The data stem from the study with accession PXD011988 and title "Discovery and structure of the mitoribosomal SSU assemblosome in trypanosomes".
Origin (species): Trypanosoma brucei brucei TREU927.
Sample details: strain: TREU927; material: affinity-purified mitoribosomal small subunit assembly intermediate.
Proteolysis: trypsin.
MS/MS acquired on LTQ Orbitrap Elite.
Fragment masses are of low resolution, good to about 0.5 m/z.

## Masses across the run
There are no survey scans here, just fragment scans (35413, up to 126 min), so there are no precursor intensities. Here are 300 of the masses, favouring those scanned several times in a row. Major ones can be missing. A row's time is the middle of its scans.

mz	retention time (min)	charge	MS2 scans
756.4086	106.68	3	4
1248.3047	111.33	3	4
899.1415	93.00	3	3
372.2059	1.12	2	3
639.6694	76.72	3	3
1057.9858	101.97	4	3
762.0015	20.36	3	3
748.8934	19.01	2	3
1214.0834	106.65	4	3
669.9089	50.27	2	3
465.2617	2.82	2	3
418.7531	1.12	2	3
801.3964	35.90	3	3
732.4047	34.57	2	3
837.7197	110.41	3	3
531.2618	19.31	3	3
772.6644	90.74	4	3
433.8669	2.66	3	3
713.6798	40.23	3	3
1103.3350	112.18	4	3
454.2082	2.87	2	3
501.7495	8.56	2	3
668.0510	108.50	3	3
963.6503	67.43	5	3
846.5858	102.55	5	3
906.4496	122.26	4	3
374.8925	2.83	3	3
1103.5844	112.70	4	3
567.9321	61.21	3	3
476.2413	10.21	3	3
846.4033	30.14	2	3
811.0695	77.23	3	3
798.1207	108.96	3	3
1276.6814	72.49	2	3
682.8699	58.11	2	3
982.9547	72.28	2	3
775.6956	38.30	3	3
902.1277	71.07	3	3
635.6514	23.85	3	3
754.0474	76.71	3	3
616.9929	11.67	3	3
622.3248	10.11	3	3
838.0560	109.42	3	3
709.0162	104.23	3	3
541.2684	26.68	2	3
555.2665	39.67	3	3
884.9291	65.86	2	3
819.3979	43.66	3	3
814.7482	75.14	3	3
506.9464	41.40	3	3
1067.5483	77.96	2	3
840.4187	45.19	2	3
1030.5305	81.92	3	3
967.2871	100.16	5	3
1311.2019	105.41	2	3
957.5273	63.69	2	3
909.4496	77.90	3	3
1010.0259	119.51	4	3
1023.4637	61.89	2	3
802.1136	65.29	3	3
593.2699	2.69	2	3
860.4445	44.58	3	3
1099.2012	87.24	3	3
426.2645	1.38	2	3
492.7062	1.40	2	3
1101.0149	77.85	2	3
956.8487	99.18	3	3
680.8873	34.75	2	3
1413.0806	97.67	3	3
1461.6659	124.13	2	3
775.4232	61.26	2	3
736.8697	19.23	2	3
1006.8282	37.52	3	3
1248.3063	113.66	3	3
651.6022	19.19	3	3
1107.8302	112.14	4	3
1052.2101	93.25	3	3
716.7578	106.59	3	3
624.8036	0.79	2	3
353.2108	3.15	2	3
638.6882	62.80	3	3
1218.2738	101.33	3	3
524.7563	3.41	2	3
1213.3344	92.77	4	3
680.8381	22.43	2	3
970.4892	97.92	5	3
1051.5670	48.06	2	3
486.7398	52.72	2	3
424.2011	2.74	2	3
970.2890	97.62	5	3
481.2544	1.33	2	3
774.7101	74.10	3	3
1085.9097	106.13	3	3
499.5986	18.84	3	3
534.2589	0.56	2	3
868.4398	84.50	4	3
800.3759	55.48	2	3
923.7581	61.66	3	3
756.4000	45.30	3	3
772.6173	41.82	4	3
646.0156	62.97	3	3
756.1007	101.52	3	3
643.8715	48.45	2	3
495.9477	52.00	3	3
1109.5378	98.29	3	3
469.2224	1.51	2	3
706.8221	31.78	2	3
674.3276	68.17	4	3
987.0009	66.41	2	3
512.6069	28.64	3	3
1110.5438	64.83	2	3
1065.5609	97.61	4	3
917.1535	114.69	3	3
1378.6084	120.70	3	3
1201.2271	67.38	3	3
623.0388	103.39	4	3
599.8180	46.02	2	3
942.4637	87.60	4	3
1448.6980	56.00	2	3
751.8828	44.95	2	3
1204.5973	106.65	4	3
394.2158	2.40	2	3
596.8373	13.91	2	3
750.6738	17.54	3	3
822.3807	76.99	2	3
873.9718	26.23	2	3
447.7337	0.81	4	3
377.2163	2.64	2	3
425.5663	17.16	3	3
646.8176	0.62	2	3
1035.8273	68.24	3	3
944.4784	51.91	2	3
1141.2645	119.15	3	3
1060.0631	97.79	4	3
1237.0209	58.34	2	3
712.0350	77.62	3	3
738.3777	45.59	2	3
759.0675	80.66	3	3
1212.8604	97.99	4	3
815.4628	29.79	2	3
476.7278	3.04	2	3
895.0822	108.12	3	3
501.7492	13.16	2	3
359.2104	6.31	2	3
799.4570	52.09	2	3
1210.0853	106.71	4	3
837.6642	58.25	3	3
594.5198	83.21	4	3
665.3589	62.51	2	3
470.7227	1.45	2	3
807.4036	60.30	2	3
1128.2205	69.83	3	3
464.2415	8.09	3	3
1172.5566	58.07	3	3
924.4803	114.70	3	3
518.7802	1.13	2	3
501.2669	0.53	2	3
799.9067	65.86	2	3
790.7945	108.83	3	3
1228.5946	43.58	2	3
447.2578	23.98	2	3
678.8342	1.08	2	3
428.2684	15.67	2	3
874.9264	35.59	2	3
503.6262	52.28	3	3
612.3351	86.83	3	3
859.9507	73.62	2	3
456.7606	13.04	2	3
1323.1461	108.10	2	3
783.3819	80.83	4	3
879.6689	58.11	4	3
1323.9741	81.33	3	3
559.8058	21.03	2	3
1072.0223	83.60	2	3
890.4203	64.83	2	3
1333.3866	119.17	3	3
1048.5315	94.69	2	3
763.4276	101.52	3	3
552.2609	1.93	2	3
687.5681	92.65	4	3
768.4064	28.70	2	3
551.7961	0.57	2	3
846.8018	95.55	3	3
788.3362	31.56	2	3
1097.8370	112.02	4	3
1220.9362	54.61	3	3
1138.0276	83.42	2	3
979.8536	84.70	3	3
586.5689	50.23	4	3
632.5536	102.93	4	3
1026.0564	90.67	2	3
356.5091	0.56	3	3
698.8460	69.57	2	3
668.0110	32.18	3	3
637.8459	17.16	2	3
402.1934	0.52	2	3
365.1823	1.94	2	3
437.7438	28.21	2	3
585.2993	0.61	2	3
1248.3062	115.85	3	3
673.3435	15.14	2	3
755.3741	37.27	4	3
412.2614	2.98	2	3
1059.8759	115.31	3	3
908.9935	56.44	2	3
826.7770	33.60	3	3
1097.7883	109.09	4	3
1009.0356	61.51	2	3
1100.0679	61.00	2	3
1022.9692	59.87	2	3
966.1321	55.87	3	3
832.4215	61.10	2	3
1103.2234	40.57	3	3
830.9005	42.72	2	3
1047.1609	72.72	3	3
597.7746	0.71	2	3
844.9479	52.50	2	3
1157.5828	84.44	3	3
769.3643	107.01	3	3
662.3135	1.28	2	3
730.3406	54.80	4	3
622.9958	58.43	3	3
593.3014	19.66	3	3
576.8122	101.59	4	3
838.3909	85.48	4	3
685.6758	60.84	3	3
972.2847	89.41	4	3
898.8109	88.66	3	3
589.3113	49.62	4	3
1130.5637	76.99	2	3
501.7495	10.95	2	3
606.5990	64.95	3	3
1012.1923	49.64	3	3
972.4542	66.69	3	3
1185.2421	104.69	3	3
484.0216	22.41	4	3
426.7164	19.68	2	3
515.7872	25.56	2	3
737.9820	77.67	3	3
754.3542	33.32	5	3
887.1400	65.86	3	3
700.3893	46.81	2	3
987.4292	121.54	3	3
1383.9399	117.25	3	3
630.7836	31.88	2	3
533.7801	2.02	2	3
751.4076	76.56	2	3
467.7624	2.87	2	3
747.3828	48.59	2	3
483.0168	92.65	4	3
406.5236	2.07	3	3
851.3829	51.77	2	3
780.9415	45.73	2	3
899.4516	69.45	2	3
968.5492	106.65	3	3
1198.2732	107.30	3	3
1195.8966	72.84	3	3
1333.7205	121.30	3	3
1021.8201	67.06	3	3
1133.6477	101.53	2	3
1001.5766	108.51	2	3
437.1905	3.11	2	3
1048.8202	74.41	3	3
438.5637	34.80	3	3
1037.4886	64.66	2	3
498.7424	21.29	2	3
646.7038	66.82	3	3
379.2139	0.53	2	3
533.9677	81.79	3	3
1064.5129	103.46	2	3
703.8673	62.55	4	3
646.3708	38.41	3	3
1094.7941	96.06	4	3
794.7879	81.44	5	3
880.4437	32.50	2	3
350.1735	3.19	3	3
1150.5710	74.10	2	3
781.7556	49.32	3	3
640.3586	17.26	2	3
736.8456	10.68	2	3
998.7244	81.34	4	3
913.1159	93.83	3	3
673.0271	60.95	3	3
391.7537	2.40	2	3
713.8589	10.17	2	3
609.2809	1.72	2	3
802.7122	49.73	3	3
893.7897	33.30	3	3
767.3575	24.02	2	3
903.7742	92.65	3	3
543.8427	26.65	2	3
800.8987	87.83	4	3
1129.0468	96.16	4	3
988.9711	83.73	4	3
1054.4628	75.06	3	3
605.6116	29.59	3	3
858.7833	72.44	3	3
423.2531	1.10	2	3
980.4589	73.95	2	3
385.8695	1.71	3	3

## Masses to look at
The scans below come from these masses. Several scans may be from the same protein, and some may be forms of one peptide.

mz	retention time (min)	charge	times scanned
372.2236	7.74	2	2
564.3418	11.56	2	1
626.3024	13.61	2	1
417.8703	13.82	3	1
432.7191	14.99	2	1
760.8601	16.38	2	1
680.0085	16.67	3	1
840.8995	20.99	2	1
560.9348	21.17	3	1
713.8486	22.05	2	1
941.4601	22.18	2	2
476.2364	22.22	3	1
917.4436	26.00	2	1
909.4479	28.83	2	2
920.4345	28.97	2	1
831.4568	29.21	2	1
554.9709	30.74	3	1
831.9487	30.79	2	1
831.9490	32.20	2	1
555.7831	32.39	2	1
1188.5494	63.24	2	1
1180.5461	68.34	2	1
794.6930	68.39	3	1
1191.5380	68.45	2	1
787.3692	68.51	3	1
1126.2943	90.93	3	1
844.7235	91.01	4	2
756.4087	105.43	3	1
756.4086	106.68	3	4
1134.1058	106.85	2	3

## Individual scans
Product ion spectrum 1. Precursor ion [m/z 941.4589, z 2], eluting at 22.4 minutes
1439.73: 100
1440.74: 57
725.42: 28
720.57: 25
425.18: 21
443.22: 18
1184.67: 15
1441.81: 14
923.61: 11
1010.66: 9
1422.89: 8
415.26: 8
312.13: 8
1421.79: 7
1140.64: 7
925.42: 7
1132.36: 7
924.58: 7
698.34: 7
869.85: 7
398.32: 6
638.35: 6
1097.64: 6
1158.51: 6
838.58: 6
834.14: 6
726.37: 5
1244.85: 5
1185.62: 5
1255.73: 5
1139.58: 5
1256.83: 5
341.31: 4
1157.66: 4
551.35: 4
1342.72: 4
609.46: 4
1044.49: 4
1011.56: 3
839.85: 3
Ranked matches:
1) SGAGGLPSASSATLSSSSTTR - 99%
Peak identities: 312.13 [b5-18]; 415.26 [a6]; 425.18 [b6-18]; 443.22 [b6]; 551.35 [y5]; 609.46 [b8-18]; 638.35 [y6]; 698.34 [b9]; 720.57 [y15^2]; 725.42 [y7]; 726.37 [y7 isotope]; 834.14 [y18^2]; 838.58 [y8]; 925.42 [b12-18]; 1010.66 [y10]; 1011.56 [y10 isotope]; 1044.49 [b13]; 1097.64 [y11]; 1139.58 [b14-18]; 1140.64 [b14-17]; 1157.66 [b14]; 1184.67 [y12]; 1185.62 [y12 isotope]; 1244.85 [b15]; 1255.73 [y13]; 1256.83 [y13 isotope]; 1342.72 [y14]; 1421.79 [y15-18]; 1422.89 [y15-17]; 1439.73 [y15]; 1440.74 [y15 isotope]

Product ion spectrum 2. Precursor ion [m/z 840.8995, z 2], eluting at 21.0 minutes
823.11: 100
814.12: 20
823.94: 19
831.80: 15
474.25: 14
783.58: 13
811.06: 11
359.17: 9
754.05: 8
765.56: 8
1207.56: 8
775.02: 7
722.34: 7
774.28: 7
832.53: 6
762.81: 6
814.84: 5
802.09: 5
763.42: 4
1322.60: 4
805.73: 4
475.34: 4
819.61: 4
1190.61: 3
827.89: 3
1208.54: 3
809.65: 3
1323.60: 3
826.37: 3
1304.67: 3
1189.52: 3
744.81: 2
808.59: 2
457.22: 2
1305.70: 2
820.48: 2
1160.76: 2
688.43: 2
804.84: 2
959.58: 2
Ranked matches:
1) DASRYEDRVDDALR - 90%
Peak identities: 359.17 [y3]; 457.22 [y4-17]; 474.25 [y4]; 475.34 [y4 isotope]; 688.43 [y6]; 722.34 [b6]; 754.05 [b13^2]; 783.58 [y13^2]; 831.80 [parent-18^2]; 959.58 [y8]; 1189.52 [b10-18]; 1190.61 [b10-17]; 1207.56 [b10]; 1208.54 [b10 isotope]; 1304.67 [b11-18]; 1322.60 [b11]; 1323.60 [b11 isotope]

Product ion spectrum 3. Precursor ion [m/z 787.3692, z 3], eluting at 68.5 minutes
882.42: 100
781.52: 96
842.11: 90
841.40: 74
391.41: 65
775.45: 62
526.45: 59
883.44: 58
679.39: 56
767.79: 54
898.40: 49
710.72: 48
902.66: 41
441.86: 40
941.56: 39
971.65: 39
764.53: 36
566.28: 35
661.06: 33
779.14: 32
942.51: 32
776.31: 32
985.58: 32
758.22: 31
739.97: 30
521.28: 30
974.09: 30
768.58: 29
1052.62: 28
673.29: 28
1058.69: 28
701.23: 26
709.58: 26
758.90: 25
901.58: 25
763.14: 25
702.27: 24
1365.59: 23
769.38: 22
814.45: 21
Ranked matches:
1) DSSEFIFDGPNVGITPYGGMTR - 90%
Peak identities: 391.41 [y7^2]; 441.86 [y8^2]; 521.28 [y5]; 566.28 [b5]; 673.29 [y13-18^2 or y13-17^2]; 679.39 [b6]; 710.72 [y14^2]; 739.97 [b14^2]; 758.90 [y15-18^2]; 767.79 [y15^2]; 781.52 [y7]; 841.40 [y16^2]; 882.42 [y8]; 883.44 [y8 isotope]; 898.40 [y17^2]; 941.56 [b8]; 971.65 [y18^2]; 1052.62 [y10]; 1365.59 [b13]

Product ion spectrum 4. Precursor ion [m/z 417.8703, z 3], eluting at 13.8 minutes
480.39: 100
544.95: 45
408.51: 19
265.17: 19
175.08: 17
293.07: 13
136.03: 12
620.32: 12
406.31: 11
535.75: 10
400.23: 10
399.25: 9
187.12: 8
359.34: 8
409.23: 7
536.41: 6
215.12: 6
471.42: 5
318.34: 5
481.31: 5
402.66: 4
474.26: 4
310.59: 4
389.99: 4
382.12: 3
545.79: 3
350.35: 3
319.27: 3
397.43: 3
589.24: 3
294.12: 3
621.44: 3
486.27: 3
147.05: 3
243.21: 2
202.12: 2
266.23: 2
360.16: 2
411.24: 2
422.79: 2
Against scan 2, the neutral mass is about 429.20 Da lighter. Shared peaks include scan 2's y3 and y4. Shifted by that mass: that scan's b6 to 293.07 (b2 here).
Ranked matches:
1) YEDRVDDALR - 99%
Peak identities: 136.03 [Imm-Y]; 175.08 [y1]; 265.17 [a2]; 293.07 [b2]; 359.34 [y3]; 360.16 [y3 isotope]; 422.79 [y7^2]; 474.26 [y4]; 480.39 [y8^2]; 535.75 [y9-18^2]; 544.95 [y9^2]; 589.24 [y5]

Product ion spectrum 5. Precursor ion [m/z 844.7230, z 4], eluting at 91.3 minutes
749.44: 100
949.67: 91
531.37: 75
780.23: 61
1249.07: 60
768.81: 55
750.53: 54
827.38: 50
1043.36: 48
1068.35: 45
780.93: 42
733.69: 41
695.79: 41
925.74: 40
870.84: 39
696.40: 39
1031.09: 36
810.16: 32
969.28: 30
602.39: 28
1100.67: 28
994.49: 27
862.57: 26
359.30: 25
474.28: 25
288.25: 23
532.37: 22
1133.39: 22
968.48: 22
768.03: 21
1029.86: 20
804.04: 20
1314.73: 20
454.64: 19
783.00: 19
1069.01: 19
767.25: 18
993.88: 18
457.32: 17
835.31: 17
Ranked matches:
1) LLARPETSLKYPGLAEFVVLTGASLFAGDALR - 99%
Peak identities: 288.25 [y2]; 359.30 [y3]; 457.32 [y4-17]; 474.28 [y4]; 531.37 [y5]; 532.37 [y5 isotope]; 602.39 [y6]; 733.69 [b20^3]; 749.44 [y7]; 750.53 [y7 isotope]; 767.25 [b21^3]; 810.16 [b23^3 or y16-18^2]; 862.57 [y8]; 870.84 [b16^2]; 925.74 [b26^3]; 949.67 [y9]; 968.48 [b28^3]; 993.88 [b18^2]; 1043.36 [b19^2]; 1068.35 [b31^3]; 1314.73 [b25^2]

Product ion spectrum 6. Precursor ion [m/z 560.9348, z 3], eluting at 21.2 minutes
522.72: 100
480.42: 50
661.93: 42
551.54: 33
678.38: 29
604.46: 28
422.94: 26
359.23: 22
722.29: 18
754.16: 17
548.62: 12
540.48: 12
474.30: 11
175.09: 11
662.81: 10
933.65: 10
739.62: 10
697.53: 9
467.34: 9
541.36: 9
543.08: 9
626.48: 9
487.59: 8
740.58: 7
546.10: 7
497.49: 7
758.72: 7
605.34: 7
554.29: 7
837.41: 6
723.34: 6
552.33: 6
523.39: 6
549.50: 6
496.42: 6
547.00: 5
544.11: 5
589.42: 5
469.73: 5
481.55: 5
The same neutral mass as scan 2, in a different charge state and at about the same time. The peaks in common include that scan's b6, b13^2, y3 and y4.
Ranked matches:
1) DASRYEDRVDDALR - 99%
Peak identities: 175.09 [y1]; 359.23 [y3]; 422.94 [y7^2]; 474.30 [y4]; 480.42 [y8^2]; 522.72 [y13^3]; 589.42 [y5]; 604.46 [b10^2]; 626.48 [y10^2]; 661.93 [b11^2]; 697.53 [b12^2]; 722.29 [b6]; 723.34 [b6 isotope]; 754.16 [b13^2]; 837.41 [b7]

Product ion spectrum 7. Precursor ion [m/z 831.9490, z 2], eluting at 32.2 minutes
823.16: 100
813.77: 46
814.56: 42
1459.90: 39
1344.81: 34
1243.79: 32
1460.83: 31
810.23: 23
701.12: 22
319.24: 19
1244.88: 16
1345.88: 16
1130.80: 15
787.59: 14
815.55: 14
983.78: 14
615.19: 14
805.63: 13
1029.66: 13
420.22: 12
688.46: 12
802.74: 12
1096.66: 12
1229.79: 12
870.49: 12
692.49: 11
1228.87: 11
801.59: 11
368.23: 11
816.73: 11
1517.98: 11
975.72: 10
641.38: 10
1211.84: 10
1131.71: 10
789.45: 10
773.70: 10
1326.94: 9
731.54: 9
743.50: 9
Ranked matches:
1) VYTAPRPLMTLTN(deam)GK - 98%
Peak identities: 319.24 [y3]; 420.22 [y4]; 615.19 [y11^2]; 688.46 [b6]; 701.12 [y13^2]; 773.70 [y14-18^2]; 823.16 [parent-18^2]; 975.72 [y9]; 1029.66 [b9]; 1130.80 [b10]; 1131.71 [y10]; 1228.87 [y11]; 1243.79 [b11]; 1244.88 [b11 isotope]; 1344.81 [b12]; 1345.88 [b12 isotope]; 1459.90 [b13]; 1460.83 [b13 isotope]

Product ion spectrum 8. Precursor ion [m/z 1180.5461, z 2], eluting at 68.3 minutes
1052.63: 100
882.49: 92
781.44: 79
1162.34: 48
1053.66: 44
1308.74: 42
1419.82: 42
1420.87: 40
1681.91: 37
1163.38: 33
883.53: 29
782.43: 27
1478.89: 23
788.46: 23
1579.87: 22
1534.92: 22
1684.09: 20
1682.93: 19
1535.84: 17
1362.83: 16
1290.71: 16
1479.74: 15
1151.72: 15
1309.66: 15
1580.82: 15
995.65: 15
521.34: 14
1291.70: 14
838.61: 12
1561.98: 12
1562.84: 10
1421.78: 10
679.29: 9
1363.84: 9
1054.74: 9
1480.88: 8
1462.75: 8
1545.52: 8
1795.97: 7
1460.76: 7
The same neutral mass as scan 3, in a different charge state and at about the same time. The peaks in common include scan 3's b6, y5, y7, y8 and y10.
Ranked matches:
1) DSSEFIFDGPNVGITPYGGMTR - 90%
Peak identities: 521.34 [y5]; 679.29 [b6]; 781.44 [y7]; 782.43 [y7 isotope]; 882.49 [y8]; 883.53 [y8 isotope]; 995.65 [y9]; 1052.63 [y10]; 1053.66 [y10 isotope]; 1151.72 [y11]; 1290.71 [b12-18]; 1308.74 [b12]; 1309.66 [b12 isotope]; 1362.83 [y13]; 1363.84 [y13 isotope]; 1419.82 [y14]; 1420.87 [y14 isotope]; 1460.76 [b14-18]; 1478.89 [b14]; 1479.74 [b14 isotope]; 1534.92 [y15]; 1535.84 [y15 isotope]; 1561.98 [b15-18]; 1579.87 [b15]; 1580.82 [b15 isotope]; 1681.91 [y16]; 1682.93 [y16 isotope]

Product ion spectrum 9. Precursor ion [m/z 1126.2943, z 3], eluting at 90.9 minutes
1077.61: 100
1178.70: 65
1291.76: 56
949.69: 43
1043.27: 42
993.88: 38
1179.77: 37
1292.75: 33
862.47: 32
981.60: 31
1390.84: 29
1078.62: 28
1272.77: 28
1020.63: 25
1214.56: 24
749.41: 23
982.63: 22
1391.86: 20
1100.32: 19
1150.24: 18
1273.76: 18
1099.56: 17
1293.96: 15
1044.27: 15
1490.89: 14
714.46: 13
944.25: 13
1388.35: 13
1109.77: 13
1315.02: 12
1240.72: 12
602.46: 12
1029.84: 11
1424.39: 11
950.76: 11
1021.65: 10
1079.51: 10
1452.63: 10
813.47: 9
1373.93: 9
Ranked matches:
1) LLARPETSLKYPGLAEFVVLTGASLFAGDALR with an M+1 precursor - 90%
Peak identities: 602.46 [y6]; 749.41 [y7]; 862.47 [y8]; 944.25 [b17^2]; 949.69 [y9]; 950.76 [y9 isotope]; 981.60 [b9]; 982.63 [b9 isotope]; 993.88 [b18^2]; 1020.63 [y10]; 1021.65 [y10 isotope]; 1043.27 [b19^2]; 1077.61 [y11]; 1078.62 [y11 isotope]; 1099.56 [b20^2]; 1109.77 [b10]; 1150.24 [b21^2]; 1178.70 [y12]; 1179.77 [y12 isotope]; 1214.56 [b23^2]; 1272.77 [b11]; 1291.76 [y13]; 1292.75 [y13 isotope]; 1390.84 [y14]; 1391.86 [y14 isotope]

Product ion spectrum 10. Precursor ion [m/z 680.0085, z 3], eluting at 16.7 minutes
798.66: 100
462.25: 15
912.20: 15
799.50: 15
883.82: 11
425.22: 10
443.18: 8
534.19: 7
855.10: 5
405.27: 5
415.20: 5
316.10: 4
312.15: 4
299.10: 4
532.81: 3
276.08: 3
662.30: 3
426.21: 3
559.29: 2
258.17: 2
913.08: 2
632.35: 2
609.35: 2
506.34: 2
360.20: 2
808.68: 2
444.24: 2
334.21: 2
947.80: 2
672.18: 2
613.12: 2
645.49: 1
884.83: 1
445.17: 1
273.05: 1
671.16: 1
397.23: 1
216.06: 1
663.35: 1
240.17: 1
Against scan 1, the neutral mass is about 156.10 Da heavier. Shared peaks include that scan's b6. Shifted by that mass, divided by the ion's charge: that scan's y15^2 to 798.66 (y16^2 here), y18^2 to 912.20 (y19^2 here).
Ranked matches:
1) SGAGGLPSASSATLSSSSTTRR - 90%
Peak identities: 312.15 [b5-18]; 425.22 [b6-18]; 426.21 [b6-18 isotope]; 443.18 [b6]; 444.24 [b6 isotope]; 532.81 [y16^3]; 798.66 [y16^2]; 855.10 [y17^2]; 883.82 [y18^2]; 912.20 [y19^2]

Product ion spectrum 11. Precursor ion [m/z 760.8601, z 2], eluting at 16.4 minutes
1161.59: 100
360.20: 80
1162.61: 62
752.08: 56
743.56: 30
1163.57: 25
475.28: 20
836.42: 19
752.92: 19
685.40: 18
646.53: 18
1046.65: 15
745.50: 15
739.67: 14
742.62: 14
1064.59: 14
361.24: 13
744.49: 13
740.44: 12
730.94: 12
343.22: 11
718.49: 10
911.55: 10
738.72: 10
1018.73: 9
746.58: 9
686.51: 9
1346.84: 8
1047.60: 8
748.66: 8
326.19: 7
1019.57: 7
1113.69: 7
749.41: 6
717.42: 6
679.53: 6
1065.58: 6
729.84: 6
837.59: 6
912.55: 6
Ranked matches:
1) MMQAMSRPLN(deam)ANR - 75%
2) none of these - 25%
Peak identities: 343.22 [y3-17 or y6^2]; 360.20 [y3]; 361.24 [y3 isotope]; 475.28 [y4]; 685.40 [y6]; 686.51 [y6 isotope]; 752.08 [parent-18^2]; 836.42 [b7]; 837.59 [b7 isotope]; 911.55 [y8-17]; 912.55 [y8-17 isotope]; 1046.65 [b9]; 1047.60 [b9 isotope]; 1113.69 [y10-17]; 1161.59 [b10]; 1162.61 [b10 isotope]

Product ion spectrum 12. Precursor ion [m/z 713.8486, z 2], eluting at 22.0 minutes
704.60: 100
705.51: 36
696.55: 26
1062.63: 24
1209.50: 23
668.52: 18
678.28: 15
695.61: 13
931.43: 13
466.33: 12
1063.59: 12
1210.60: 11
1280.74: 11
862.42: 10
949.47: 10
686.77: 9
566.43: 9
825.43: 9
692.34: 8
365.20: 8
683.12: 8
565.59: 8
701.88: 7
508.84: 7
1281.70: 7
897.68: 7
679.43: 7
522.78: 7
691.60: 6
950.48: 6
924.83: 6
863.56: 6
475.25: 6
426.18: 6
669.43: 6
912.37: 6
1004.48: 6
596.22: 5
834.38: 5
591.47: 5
Ranked matches:
1) C(cam)RGTGC(cam)GLSLFAK - 99%
Peak identities: 365.20 [y3]; 475.25 [b4]; 565.59 [y5]; 678.28 [y6]; 679.43 [y6 isotope]; 692.34 [b6]; 704.60 [parent-18^2]; 834.38 [a8]; 862.42 [b8]; 863.56 [b8 isotope]; 931.43 [b9-18]; 949.47 [b9]; 950.48 [b9 isotope]; 1062.63 [b10]; 1063.59 [b10 isotope]; 1209.50 [b11]; 1210.60 [b11 isotope]; 1280.74 [b12]; 1281.70 [b12 isotope]

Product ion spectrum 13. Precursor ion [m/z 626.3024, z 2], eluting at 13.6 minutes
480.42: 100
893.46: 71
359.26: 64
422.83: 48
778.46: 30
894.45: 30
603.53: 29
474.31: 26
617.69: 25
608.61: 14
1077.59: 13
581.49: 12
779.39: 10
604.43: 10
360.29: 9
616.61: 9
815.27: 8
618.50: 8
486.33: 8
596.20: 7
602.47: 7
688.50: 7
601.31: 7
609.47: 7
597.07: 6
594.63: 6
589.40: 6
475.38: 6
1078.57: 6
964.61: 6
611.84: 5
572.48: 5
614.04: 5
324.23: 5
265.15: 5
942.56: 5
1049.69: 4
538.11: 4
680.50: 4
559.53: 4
The same neutral mass as scan 4, in a different charge state and at about the same time. The peaks in common include scan 4's y3, y4, y5, y7^2 and y8^2.
Ranked matches:
1) YEDRVDDALR - 99%
Peak identities: 265.15 [a2]; 359.26 [y3]; 360.29 [y3 isotope]; 422.83 [y7^2]; 474.31 [y4]; 475.38 [y4 isotope]; 480.42 [y8^2]; 572.48 [y5-17]; 589.40 [y5]; 617.69 [parent-18^2]; 688.50 [y6]; 778.46 [b6]; 779.39 [b6 isotope]; 893.46 [b7]; 894.45 [b7 isotope]; 942.56 [y8-17]; 964.61 [b8]; 1077.59 [b9]; 1078.57 [b9 isotope]

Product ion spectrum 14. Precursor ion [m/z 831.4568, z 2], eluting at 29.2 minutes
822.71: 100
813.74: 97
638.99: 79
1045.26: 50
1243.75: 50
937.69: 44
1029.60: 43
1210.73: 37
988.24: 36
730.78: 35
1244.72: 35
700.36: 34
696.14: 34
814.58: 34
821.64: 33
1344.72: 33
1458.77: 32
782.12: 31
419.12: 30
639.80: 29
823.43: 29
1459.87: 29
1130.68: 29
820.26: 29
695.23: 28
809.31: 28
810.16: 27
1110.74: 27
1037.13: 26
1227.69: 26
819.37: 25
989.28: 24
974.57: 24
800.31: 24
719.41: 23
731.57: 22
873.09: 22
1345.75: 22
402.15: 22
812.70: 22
Against scan 7, this peptide measures about 0.98 Da lighter. Shared peaks include that scan's b9, b11 and b12.
Ranked matches:
1) VYTAPRPLMTLTNGK - 99%
Peak identities: 402.15 [y4-17]; 419.12 [y4]; 700.36 [y13^2]; 782.12 [y14^2]; 822.71 [parent-18^2]; 823.43 [parent-17^2]; 974.57 [y9]; 1029.60 [b9]; 1130.68 [y10 or b10]; 1210.73 [y11-17]; 1227.69 [y11]; 1243.75 [b11]; 1244.72 [b11 isotope]; 1344.72 [b12]; 1345.75 [b12 isotope]; 1458.77 [b13]; 1459.87 [b13 isotope]

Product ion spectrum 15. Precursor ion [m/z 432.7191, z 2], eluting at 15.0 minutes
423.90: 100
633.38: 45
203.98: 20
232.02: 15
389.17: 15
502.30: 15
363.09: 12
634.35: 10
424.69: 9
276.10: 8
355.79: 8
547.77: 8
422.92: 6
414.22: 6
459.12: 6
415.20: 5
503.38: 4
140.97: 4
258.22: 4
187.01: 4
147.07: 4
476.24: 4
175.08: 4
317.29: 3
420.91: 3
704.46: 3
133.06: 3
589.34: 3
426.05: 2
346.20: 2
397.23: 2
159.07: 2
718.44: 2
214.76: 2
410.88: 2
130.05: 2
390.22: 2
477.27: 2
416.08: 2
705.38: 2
Ranked matches:
1) C(cam)AMLLEK - 99%
Peak identities: 133.06 [a1]; 147.07 [y1]; 203.98 [a2]; 232.02 [b2]; 276.10 [y2]; 317.29 [y5^2]; 363.09 [b3]; 389.17 [y3]; 390.22 [y3 isotope]; 423.90 [parent-18^2]; 476.24 [b4]; 502.30 [y4]; 503.38 [y4 isotope]; 589.34 [b5]; 633.38 [y5]; 634.35 [y5 isotope]; 704.46 [y6]

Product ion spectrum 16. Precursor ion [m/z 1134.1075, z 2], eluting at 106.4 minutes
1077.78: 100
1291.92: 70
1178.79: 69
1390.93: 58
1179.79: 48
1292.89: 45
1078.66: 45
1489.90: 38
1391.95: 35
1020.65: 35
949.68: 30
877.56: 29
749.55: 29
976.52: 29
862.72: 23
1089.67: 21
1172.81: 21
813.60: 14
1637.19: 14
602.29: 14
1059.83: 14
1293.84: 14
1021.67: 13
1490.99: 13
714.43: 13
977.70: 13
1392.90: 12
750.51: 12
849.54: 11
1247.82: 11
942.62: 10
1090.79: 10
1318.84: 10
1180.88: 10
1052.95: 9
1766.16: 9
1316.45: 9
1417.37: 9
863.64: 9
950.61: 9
Relative to scan 5, the neutral mass is about 1108.66 Da lighter. Recurring here: that scan's y6, y7, y8 and y9.
Ranked matches:
1) YPGLAEFVVLTGASLFAGDALR - 99%
Peak identities: 602.29 [y6]; 749.55 [y7]; 849.54 [a8]; 862.72 [y8]; 863.64 [y8 isotope]; 877.56 [b8]; 949.68 [y9]; 950.61 [y9 isotope]; 976.52 [b9]; 977.70 [b9 isotope]; 1020.65 [y10]; 1021.67 [y10 isotope]; 1052.95 [y21^2]; 1077.78 [y11]; 1078.66 [y11 isotope]; 1089.67 [b10]; 1090.79 [b10 isotope]; 1172.81 [b11-18]; 1178.79 [y12]; 1179.79 [y12 isotope]; 1247.82 [b12]; 1291.92 [y13]; 1292.89 [y13 isotope]; 1318.84 [b13]; 1390.93 [y14]; 1391.95 [y14 isotope]; 1489.90 [y15]; 1490.99 [y15 isotope]; 1637.19 [y16]; 1766.16 [y17]

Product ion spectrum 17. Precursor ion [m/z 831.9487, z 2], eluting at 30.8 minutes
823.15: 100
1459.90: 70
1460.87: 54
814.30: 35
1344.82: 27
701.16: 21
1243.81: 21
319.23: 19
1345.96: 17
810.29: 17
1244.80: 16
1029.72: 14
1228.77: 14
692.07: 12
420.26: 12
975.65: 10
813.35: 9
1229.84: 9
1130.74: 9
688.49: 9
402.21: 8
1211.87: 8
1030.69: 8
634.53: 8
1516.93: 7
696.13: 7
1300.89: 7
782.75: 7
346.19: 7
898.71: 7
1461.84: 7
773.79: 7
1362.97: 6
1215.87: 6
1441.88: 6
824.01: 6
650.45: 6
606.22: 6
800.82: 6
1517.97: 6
The same precursor as scan 7. Shared peaks include scan 7's b11, b12, b13, y3, y4, y9, y11 and y13^2.
Ranked matches:
1) VYTAPRPLMTLTN(deam)GK - 99%
Peak identities: 319.23 [y3]; 346.19 [b3-18]; 420.26 [y4]; 634.53 [y6]; 650.45 [y12^2]; 688.49 [b6]; 692.07 [y13-18^2]; 701.16 [y13^2]; 782.75 [y14^2]; 823.15 [parent-18^2]; 898.71 [b8]; 975.65 [y9]; 1029.72 [b9]; 1030.69 [b9 isotope]; 1130.74 [b10]; 1215.87 [a11]; 1228.77 [y11]; 1229.84 [y11 isotope]; 1243.81 [b11]; 1244.80 [b11 isotope]; 1344.82 [b12]; 1345.96 [b12 isotope]; 1441.88 [b13-18]; 1459.90 [b13]; 1460.87 [b13 isotope]; 1516.93 [b14]; 1517.97 [b14 isotope]

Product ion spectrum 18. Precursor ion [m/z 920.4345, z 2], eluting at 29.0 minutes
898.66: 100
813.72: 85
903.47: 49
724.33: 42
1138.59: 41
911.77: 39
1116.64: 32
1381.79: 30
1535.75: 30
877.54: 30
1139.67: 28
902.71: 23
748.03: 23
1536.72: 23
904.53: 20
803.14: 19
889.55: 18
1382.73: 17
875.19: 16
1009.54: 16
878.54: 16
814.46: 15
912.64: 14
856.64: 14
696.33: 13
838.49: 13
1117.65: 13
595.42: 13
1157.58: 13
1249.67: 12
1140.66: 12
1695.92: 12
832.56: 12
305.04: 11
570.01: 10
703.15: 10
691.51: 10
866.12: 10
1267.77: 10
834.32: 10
Ranked matches:
1) TIMINEPQC(cam)NQALSAK and a sodium ion in place of a proton (+21.982 Da), position not fixed by the fragments - 40%
2) none of these - 60%
Peak identities: 305.04 [y3]; 691.51 [y12^2]; 696.33 [a6]; 724.33 [b6]; 748.03 [y13^2]; 813.72 [y14^2]; 911.77 [parent-18^2]; 1116.64 [y10]; 1117.65 [y10 isotope]; 1249.67 [y11-18]; 1267.77 [y11]; 1381.79 [y12]; 1382.73 [y12 isotope]; 1535.75 [b13]; 1536.72 [b13 isotope]

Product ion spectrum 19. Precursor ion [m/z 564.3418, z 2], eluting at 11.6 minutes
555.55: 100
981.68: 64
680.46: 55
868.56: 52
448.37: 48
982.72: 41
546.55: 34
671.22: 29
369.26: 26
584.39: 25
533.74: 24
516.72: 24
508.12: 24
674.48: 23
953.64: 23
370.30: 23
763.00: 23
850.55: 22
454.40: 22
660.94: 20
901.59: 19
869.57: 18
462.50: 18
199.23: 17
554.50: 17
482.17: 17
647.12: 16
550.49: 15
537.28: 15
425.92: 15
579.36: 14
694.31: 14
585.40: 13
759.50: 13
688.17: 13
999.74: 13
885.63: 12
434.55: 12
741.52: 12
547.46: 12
Ranked matches:
1) LLARPETSLK - 99%
Peak identities: 199.23 [a2]; 448.37 [y4]; 454.40 [b4]; 508.12 [y9^2]; 555.55 [parent-18^2]; 674.48 [y6]; 680.46 [b6]; 850.55 [b8-18]; 868.56 [b8]; 869.57 [b8 isotope]; 901.59 [y8]; 953.64 [a9]; 981.68 [b9]; 982.72 [b9 isotope]

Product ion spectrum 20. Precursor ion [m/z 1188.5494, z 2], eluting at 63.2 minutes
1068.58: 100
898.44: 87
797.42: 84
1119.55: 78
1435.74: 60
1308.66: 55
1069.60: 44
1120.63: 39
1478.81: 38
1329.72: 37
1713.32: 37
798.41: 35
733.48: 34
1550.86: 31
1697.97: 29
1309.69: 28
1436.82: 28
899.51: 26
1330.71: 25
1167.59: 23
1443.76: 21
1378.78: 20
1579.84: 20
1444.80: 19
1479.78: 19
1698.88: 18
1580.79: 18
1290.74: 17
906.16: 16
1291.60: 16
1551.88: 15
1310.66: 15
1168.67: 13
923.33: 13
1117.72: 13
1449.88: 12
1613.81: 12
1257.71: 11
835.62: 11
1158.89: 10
Against scan 3, the neutral mass is about 16.00 Da heavier. Shifted by that mass, divided by the ion's charge: that scan's y7 to 797.42, y8 to 898.44, y10 to 1068.58, y17^2 to 906.16.
Ranked matches:
1) DSSEFIFDGPNVGITPYGGM(ox)TR - 90%
Peak identities: 797.42 [y7]; 798.41 [y7 isotope]; 898.44 [y8]; 899.51 [y8 isotope]; 906.16 [y17^2]; 923.33 [b8-18]; 1068.58 [y10]; 1069.60 [y10 isotope]; 1167.59 [y11]; 1168.67 [y11 isotope]; 1290.74 [b12-18]; 1308.66 [b12]; 1309.69 [b12 isotope]; 1378.78 [y13]; 1435.74 [y14]; 1436.82 [y14 isotope]; 1478.81 [b14]; 1479.78 [b14 isotope]; 1550.86 [y15]; 1551.88 [y15 isotope]; 1579.84 [b15]; 1580.79 [b15 isotope]; 1697.97 [y16]; 1698.88 [y16 isotope]

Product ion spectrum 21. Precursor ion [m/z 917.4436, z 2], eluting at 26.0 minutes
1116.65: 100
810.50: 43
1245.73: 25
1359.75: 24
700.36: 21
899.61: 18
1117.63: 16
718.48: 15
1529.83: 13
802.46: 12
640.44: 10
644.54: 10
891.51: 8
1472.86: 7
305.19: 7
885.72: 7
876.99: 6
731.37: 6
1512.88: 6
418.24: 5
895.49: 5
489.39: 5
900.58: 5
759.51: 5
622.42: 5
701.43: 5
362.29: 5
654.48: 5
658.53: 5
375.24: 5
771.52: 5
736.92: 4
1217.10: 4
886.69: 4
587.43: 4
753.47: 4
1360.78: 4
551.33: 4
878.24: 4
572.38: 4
Ranked matches:
1) TIM(ox)INEPQC(cam)NQALSAK - 99%
Peak identities: 305.19 [y3]; 362.29 [b3]; 418.24 [y4]; 489.39 [y5]; 572.38 [b5-17]; 700.36 [b6-18]; 718.48 [b6]; 731.37 [y7]; 736.92 [y13^2]; 810.50 [y14^2]; 891.51 [y8]; 1116.65 [y10]; 1117.63 [y10 isotope]; 1245.73 [y11]; 1359.75 [y12]; 1360.78 [y12 isotope]; 1472.86 [y13]; 1512.88 [b13-17]; 1529.83 [b13]

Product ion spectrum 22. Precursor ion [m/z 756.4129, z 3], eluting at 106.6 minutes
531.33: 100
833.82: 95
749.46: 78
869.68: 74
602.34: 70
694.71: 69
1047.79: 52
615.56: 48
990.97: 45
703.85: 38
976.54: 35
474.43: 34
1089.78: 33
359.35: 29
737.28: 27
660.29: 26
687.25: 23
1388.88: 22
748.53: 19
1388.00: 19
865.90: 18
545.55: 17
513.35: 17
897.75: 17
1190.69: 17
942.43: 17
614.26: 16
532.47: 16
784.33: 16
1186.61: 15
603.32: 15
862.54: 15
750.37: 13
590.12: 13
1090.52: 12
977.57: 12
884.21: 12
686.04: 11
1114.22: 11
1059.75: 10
The same neutral mass as scan 16, at another charge and at about the same time. Recurring here: that scan's b9, b10, y6, y7 and y8.
Ranked matches:
1) YPGLAEFVVLTGASLFAGDALR - 90%
Peak identities: 359.35 [y3]; 474.43 [y4]; 513.35 [y5-18]; 531.33 [y5]; 532.47 [y5 isotope]; 545.55 [b10^2]; 590.12 [y12^2]; 602.34 [y6]; 603.32 [y6 isotope]; 615.56 [b12-18^2]; 660.29 [b13^2]; 694.71 [b14-18^2]; 703.85 [b14^2]; 749.46 [y7]; 750.37 [y7 isotope]; 833.82 [b16^2]; 862.54 [y8]; 897.75 [b18^2]; 976.54 [b9]; 977.57 [b9 isotope]; 990.97 [b20^2]; 1089.78 [b10]; 1190.69 [b11]

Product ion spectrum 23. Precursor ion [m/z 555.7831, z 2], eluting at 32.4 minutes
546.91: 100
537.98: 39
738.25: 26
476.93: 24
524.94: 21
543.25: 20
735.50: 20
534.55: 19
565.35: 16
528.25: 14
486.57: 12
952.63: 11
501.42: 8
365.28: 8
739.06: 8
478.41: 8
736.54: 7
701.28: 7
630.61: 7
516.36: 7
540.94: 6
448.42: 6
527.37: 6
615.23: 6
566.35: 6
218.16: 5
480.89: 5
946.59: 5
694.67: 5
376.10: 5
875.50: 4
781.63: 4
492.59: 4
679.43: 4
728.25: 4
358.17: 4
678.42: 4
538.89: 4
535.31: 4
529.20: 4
Compared with scan 12, the neutral mass is about 316.13 Da lighter. The peaks in common include scan 12's y3, y5 and y6. Moved by the same mass: that scan's b6 to 376.10 (b4 here).
Ranked matches:
1) GTGC(cam)GLSLFAK - 99%
Peak identities: 218.16 [y2]; 358.17 [b4-18]; 365.28 [y3]; 376.10 [b4]; 448.42 [y8^2]; 476.93 [y9^2]; 478.41 [y4]; 527.37 [y10^2]; 528.25 [b6-18]; 529.20 [b6-18 isotope]; 546.91 [parent-18^2]; 565.35 [y5]; 566.35 [y5 isotope]; 615.23 [b7-18]; 678.42 [y6]; 735.50 [y7]; 736.54 [y7 isotope]; 875.50 [b9-18]; 946.59 [b10-18]; 952.63 [y9]

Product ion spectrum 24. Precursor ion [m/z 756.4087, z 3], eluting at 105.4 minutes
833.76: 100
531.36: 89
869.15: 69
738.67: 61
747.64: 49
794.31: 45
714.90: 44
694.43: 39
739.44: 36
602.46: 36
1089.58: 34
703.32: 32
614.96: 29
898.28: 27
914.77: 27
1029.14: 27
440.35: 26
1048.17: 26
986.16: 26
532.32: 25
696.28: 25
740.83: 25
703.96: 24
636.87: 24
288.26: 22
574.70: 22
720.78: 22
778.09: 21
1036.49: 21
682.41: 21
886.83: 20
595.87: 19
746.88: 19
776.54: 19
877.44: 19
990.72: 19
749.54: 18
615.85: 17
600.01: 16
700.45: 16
Same neutral mass as scan 16, in a different charge state. Shared peaks include that scan's b8, b10, y6 and y7.
Ranked matches:
1) YPGLAEFVVLTGASLFAGDALR - 90%
Peak identities: 288.26 [y2]; 531.36 [y5]; 532.32 [y5 isotope]; 595.87 [b11^2]; 602.46 [y6]; 694.43 [b14-18^2]; 696.28 [y14^2]; 703.32 [b14^2]; 749.54 [y7]; 833.76 [b16^2]; 869.15 [b17^2]; 877.44 [b8]; 990.72 [b20^2]; 1089.58 [b10]

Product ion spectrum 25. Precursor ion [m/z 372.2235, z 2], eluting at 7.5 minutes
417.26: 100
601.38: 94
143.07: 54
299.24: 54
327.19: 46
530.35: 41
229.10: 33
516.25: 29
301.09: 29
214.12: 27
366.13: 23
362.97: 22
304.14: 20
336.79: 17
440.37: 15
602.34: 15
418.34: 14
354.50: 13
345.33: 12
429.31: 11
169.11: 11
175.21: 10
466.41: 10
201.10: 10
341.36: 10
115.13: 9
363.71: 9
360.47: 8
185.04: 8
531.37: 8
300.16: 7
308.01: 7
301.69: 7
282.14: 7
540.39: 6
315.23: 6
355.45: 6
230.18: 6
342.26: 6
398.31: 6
Ranked matches:
1) AAAILER - 99%
Peak identities: 115.13 [a2]; 143.07 [b2]; 175.21 [y1]; 214.12 [b3]; 304.14 [y2]; 327.19 [b4]; 336.79 [y6^2]; 417.26 [y3]; 418.34 [y3 isotope]; 440.37 [b5]; 530.35 [y4]; 531.37 [y4 isotope]; 601.38 [y5]; 602.34 [y5 isotope]

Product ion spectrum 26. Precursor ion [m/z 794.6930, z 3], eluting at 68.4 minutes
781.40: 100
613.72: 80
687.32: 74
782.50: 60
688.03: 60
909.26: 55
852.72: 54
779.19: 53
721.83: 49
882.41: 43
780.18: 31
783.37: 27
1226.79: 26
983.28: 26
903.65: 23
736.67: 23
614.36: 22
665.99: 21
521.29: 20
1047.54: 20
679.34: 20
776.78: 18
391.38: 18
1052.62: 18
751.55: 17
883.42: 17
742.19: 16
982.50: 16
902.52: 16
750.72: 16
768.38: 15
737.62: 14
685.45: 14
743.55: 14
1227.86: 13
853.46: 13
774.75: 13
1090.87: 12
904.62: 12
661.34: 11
Ranked matches:
1) DSSEFIFDGPNVGITPYGGMTR, carrying a sodium ion in place of a proton (+21.982 Da) at an undetermined site - 40%
2) none of these - 60%
Peak identities: 391.38 [y7^2]; 521.29 [y5]; 661.34 [b6-18]; 665.99 [b12^2]; 679.34 [b6]; 685.45 [b13-18^2]; 750.72 [b14^2]; 779.19 [y15^2]; 781.40 [y7]; 782.50 [y7 isotope]; 852.72 [y16^2]; 882.41 [y8]; 883.42 [y8 isotope]; 909.26 [y17^2]; 982.50 [y18^2]; 1052.62 [y10]; 1090.87 [y20^2]

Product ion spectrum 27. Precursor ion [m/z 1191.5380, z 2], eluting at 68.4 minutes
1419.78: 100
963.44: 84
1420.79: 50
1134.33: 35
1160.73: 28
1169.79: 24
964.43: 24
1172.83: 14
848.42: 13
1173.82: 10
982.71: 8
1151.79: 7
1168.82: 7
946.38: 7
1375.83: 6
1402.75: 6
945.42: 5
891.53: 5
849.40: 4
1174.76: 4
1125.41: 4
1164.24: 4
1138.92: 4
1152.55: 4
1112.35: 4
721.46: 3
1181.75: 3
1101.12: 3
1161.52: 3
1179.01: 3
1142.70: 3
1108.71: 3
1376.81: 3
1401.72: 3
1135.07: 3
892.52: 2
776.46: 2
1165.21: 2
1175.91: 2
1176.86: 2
Ranked matches: none found

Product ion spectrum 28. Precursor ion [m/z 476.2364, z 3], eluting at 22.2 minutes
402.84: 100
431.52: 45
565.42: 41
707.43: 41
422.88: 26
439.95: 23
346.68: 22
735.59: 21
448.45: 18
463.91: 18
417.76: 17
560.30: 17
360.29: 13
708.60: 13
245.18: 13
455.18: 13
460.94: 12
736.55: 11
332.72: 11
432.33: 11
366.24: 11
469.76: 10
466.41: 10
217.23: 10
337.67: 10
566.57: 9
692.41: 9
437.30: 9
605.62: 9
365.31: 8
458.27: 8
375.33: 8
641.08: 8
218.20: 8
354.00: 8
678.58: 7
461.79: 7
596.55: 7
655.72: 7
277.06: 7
The same neutral mass as scan 12, in a different charge state and at about the same time. Recurring here: scan 12's b6, y3, y5 and y6.
Ranked matches:
1) C(cam)RGTGC(cam)GLSLFAK - 99%
Peak identities: 337.67 [b6-18^2]; 346.68 [b6^2]; 365.31 [y3]; 366.24 [b7-18^2]; 375.33 [b7^2]; 422.88 [b8-18^2 or y12^3]; 431.52 [b8^2]; 448.45 [y8^2]; 458.27 [b4-17]; 466.41 [b9-18^2]; 565.42 [y5]; 566.57 [y5 isotope]; 605.62 [b11^2]; 641.08 [b12^2]; 678.58 [y6]; 692.41 [b6]; 735.59 [y7]; 736.55 [y7 isotope]

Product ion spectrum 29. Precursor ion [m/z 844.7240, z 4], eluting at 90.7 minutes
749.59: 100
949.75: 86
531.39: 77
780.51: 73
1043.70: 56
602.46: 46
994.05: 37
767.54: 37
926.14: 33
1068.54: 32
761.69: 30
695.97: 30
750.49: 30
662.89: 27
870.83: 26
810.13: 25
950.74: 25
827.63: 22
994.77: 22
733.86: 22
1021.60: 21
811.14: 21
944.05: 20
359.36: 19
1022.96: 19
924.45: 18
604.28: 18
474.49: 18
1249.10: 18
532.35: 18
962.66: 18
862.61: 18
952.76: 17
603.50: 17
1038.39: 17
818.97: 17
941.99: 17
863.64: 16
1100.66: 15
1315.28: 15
The same precursor as scan 5. Recurring here: scan 5's b21^3, y3, y4, y5, y6, y7, y8 and y9.
Ranked matches:
1) LLARPETSLKYPGLAEFVVLTGASLFAGDALR - 90%
Peak identities: 359.36 [y3]; 474.49 [y4]; 531.39 [y5]; 532.35 [y5 isotope]; 602.46 [y6]; 603.50 [y6 isotope]; 662.89 [b18^3]; 695.97 [y14^2 or b19^3]; 733.86 [b20^3]; 749.59 [y7]; 750.49 [y7 isotope]; 767.54 [b21^3]; 810.13 [y16-18^2 or b23^3]; 818.97 [y16^2]; 862.61 [y8]; 870.83 [b16^2]; 944.05 [b17^2]; 949.75 [y9]; 950.74 [y9 isotope]; 994.05 [b18^2]

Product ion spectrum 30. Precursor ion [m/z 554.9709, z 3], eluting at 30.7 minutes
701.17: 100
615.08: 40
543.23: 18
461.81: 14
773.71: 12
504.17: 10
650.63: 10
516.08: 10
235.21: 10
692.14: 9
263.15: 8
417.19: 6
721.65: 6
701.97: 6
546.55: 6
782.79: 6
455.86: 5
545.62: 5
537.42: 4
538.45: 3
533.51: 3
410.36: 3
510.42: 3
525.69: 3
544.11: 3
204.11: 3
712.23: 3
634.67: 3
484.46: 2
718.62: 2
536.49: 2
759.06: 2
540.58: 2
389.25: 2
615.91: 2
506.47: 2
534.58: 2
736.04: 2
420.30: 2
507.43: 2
The same neutral mass as scan 7, at another charge. The peaks in common include scan 7's y4, y11^2 and y13^2.
Ranked matches:
1) VYTAPRPLMTLTN(deam)GK - 85%
2) none of these - 15%
Peak identities: 204.11 [y2]; 235.21 [a2]; 263.15 [b2]; 417.19 [b4-18]; 420.30 [y4]; 461.81 [y13-18^3]; 504.17 [a5]; 516.08 [y14-18^3 or y5-17]; 615.08 [y11^2]; 650.63 [y12^2]; 692.14 [y13-18^2]; 701.17 [y13^2]; 759.06 [b14^2]; 773.71 [y14-18^2 or y14-17^2]

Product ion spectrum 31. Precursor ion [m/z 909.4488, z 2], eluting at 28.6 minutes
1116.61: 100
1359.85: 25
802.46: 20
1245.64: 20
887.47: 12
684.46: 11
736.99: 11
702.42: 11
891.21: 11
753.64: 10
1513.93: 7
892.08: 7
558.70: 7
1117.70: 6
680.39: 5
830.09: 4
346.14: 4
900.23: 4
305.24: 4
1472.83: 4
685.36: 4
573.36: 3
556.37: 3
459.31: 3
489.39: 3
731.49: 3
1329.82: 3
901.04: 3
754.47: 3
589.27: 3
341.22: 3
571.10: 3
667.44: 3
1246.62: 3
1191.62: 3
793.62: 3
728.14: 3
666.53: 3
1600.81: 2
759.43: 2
Compared with scan 21, the neutral mass is about 15.99 Da lighter. Recurring here: scan 21's y3, y5, y7, y10, y11, y12, y13 and y13^2. Shifted by that mass, divided by the ion's charge: that scan's b3 to 346.14, b6 to 702.42, b13 to 1513.93, y14^2 to 802.46.
Ranked matches:
1) TIMINEPQC(cam)NQALSAK - 99%
Peak identities: 305.24 [y3]; 346.14 [b3]; 459.31 [b4]; 489.39 [y5]; 556.37 [b5-17]; 573.36 [b5]; 680.39 [y12^2]; 684.46 [b6-18]; 702.42 [b6]; 731.49 [y7]; 736.99 [y13^2]; 793.62 [y14-18^2]; 802.46 [y14^2]; 1116.61 [y10]; 1117.70 [y10 isotope]; 1245.64 [y11]; 1246.62 [y11 isotope]; 1329.82 [b11]; 1359.85 [y12]; 1472.83 [y13]; 1513.93 [b13]; 1600.81 [b14]

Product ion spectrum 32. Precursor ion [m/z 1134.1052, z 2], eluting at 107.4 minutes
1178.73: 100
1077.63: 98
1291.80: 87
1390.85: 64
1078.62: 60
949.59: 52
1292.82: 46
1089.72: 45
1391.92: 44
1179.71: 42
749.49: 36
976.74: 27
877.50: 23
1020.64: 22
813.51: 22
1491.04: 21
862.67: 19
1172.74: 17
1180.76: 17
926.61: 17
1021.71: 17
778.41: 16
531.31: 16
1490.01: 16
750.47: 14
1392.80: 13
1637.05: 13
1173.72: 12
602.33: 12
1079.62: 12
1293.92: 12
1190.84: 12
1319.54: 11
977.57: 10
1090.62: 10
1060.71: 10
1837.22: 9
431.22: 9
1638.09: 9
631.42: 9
The same precursor as scan 16. Recurring here: scan 16's y9, y10, y11, y12, y13, y14, y15 and y16.
Ranked matches:
1) YPGLAEFVVLTGASLFAGDALR - 99%
Peak identities: 431.22 [b4]; 531.31 [y5]; 602.33 [y6]; 631.42 [b6]; 749.49 [y7]; 778.41 [b7]; 862.67 [y8]; 877.50 [b8]; 949.59 [y9]; 976.74 [b9]; 977.57 [b9 isotope]; 1020.64 [y10]; 1021.71 [y10 isotope]; 1060.71 [y11-17]; 1077.63 [y11]; 1078.62 [y11 isotope]; 1089.72 [b10]; 1090.62 [b10 isotope]; 1172.74 [b11-18]; 1173.72 [b11-18 isotope]; 1178.73 [y12]; 1179.71 [y12 isotope]; 1190.84 [b11]; 1291.80 [y13]; 1292.82 [y13 isotope]; 1390.85 [y14]; 1391.92 [y14 isotope]; 1490.01 [y15]; 1637.05 [y16]; 1638.09 [y16 isotope]; 1837.22 [y18]

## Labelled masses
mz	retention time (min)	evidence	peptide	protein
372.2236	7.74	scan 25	AAAILER	Enoyl-CoA hydratase/isomerase domain-containing protein (Q383R4)
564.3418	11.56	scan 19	LLARPETSLK	Enoyl-CoA hydratase/isomerase domain-containing protein (Q383R4)
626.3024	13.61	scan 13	YEDRVDDALR	Enoyl-CoA hydratase/isomerase domain-containing protein (Q383R4)
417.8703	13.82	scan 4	YEDRVDDALR	Enoyl-CoA hydratase/isomerase domain-containing protein (Q383R4)
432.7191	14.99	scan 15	C(cam)AMLLEK	Enoyl-CoA hydratase/isomerase domain-containing protein (Q383R4)
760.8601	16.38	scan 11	MMQAMSRPLN(deam)ANR (uncertain)	Enoyl-CoA hydratase/isomerase domain-containing protein (Q383R4), if the peptide is right
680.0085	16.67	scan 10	SGAGGLPSASSATLSSSSTTRR	Enoyl-CoA hydratase/isomerase domain-containing protein (Q383R4)
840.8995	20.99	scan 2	DASRYEDRVDDALR	Enoyl-CoA hydratase/isomerase domain-containing protein (Q383R4)
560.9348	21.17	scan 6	DASRYEDRVDDALR	Enoyl-CoA hydratase/isomerase domain-containing protein (Q383R4)
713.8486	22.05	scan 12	C(cam)RGTGC(cam)GLSLFAK	Enoyl-CoA hydratase/isomerase domain-containing protein (Q383R4)
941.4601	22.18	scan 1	SGAGGLPSASSATLSSSSTTR	Enoyl-CoA hydratase/isomerase domain-containing protein (Q383R4)
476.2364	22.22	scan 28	C(cam)RGTGC(cam)GLSLFAK	Enoyl-CoA hydratase/isomerase domain-containing protein (Q383R4)
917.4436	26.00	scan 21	TIM(ox)INEPQC(cam)NQALSAK	Enoyl-CoA hydratase/isomerase domain-containing protein (Q383R4)
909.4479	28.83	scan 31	TIMINEPQC(cam)NQALSAK	Enoyl-CoA hydratase/isomerase domain-containing protein (Q383R4)
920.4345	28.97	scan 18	TIMINEPQC(cam)NQALSAK + a sodium ion in place of a proton (+21.982 Da) (site open) (only a guess)	Enoyl-CoA hydratase/isomerase domain-containing protein (Q383R4), if the peptide is right
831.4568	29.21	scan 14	VYTAPRPLMTLTNGK	Enoyl-CoA hydratase/isomerase domain-containing protein (Q383R4)
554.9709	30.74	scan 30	VYTAPRPLMTLTN(deam)GK	Enoyl-CoA hydratase/isomerase domain-containing protein (Q383R4)
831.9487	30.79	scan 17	VYTAPRPLMTLTN(deam)GK	Enoyl-CoA hydratase/isomerase domain-containing protein (Q383R4)
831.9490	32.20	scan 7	VYTAPRPLMTLTN(deam)GK	Enoyl-CoA hydratase/isomerase domain-containing protein (Q383R4)
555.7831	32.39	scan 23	GTGC(cam)GLSLFAK	Enoyl-CoA hydratase/isomerase domain-containing protein (Q383R4)
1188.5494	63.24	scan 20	DSSEFIFDGPNVGITPYGGM(ox)TR	Enoyl-CoA hydratase/isomerase domain-containing protein (Q383R4)
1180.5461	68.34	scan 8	DSSEFIFDGPNVGITPYGGMTR	Enoyl-CoA hydratase/isomerase domain-containing protein (Q383R4)
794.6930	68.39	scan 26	DSSEFIFDGPNVGITPYGGMTR with a sodium ion in place of a proton (+21.982 Da) (unlocalised) (only a guess)	Enoyl-CoA hydratase/isomerase domain-containing protein (Q383R4), if the peptide is right
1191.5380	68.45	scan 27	unlabelled	-
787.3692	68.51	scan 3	DSSEFIFDGPNVGITPYGGMTR	Enoyl-CoA hydratase/isomerase domain-containing protein (Q383R4)
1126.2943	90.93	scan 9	LLARPETSLKYPGLAEFVVLTGASLFAGDALR with an M+1 precursor	Enoyl-CoA hydratase/isomerase domain-containing protein (Q383R4)
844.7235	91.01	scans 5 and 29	LLARPETSLKYPGLAEFVVLTGASLFAGDALR	Enoyl-CoA hydratase/isomerase domain-containing protein (Q383R4)
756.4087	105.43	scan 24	YPGLAEFVVLTGASLFAGDALR	Enoyl-CoA hydratase/isomerase domain-containing protein (Q383R4)
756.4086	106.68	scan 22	YPGLAEFVVLTGASLFAGDALR	Enoyl-CoA hydratase/isomerase domain-containing protein (Q383R4)
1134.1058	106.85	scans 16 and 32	YPGLAEFVVLTGASLFAGDALR	Enoyl-CoA hydratase/isomerase domain-containing protein (Q383R4)

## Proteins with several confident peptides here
- Scans 1, 2, 3, 4, 5, 6, 7, 8, 9, 10, 12, 13, 14, 15, 16, 17, 19, 20, 21, 22, 23, 24, 25, 28, 29, 30, 31 and 32: 14 peptides of Enoyl-CoA hydratase/isomerase domain-containing protein (Tb11.01.1910, Q383R4). These scans cover residues 258-273, 330-365, 377-390, 399-426 and 432-485 of its 1211 residues. Scans 11, 18 and 26 may belong here too.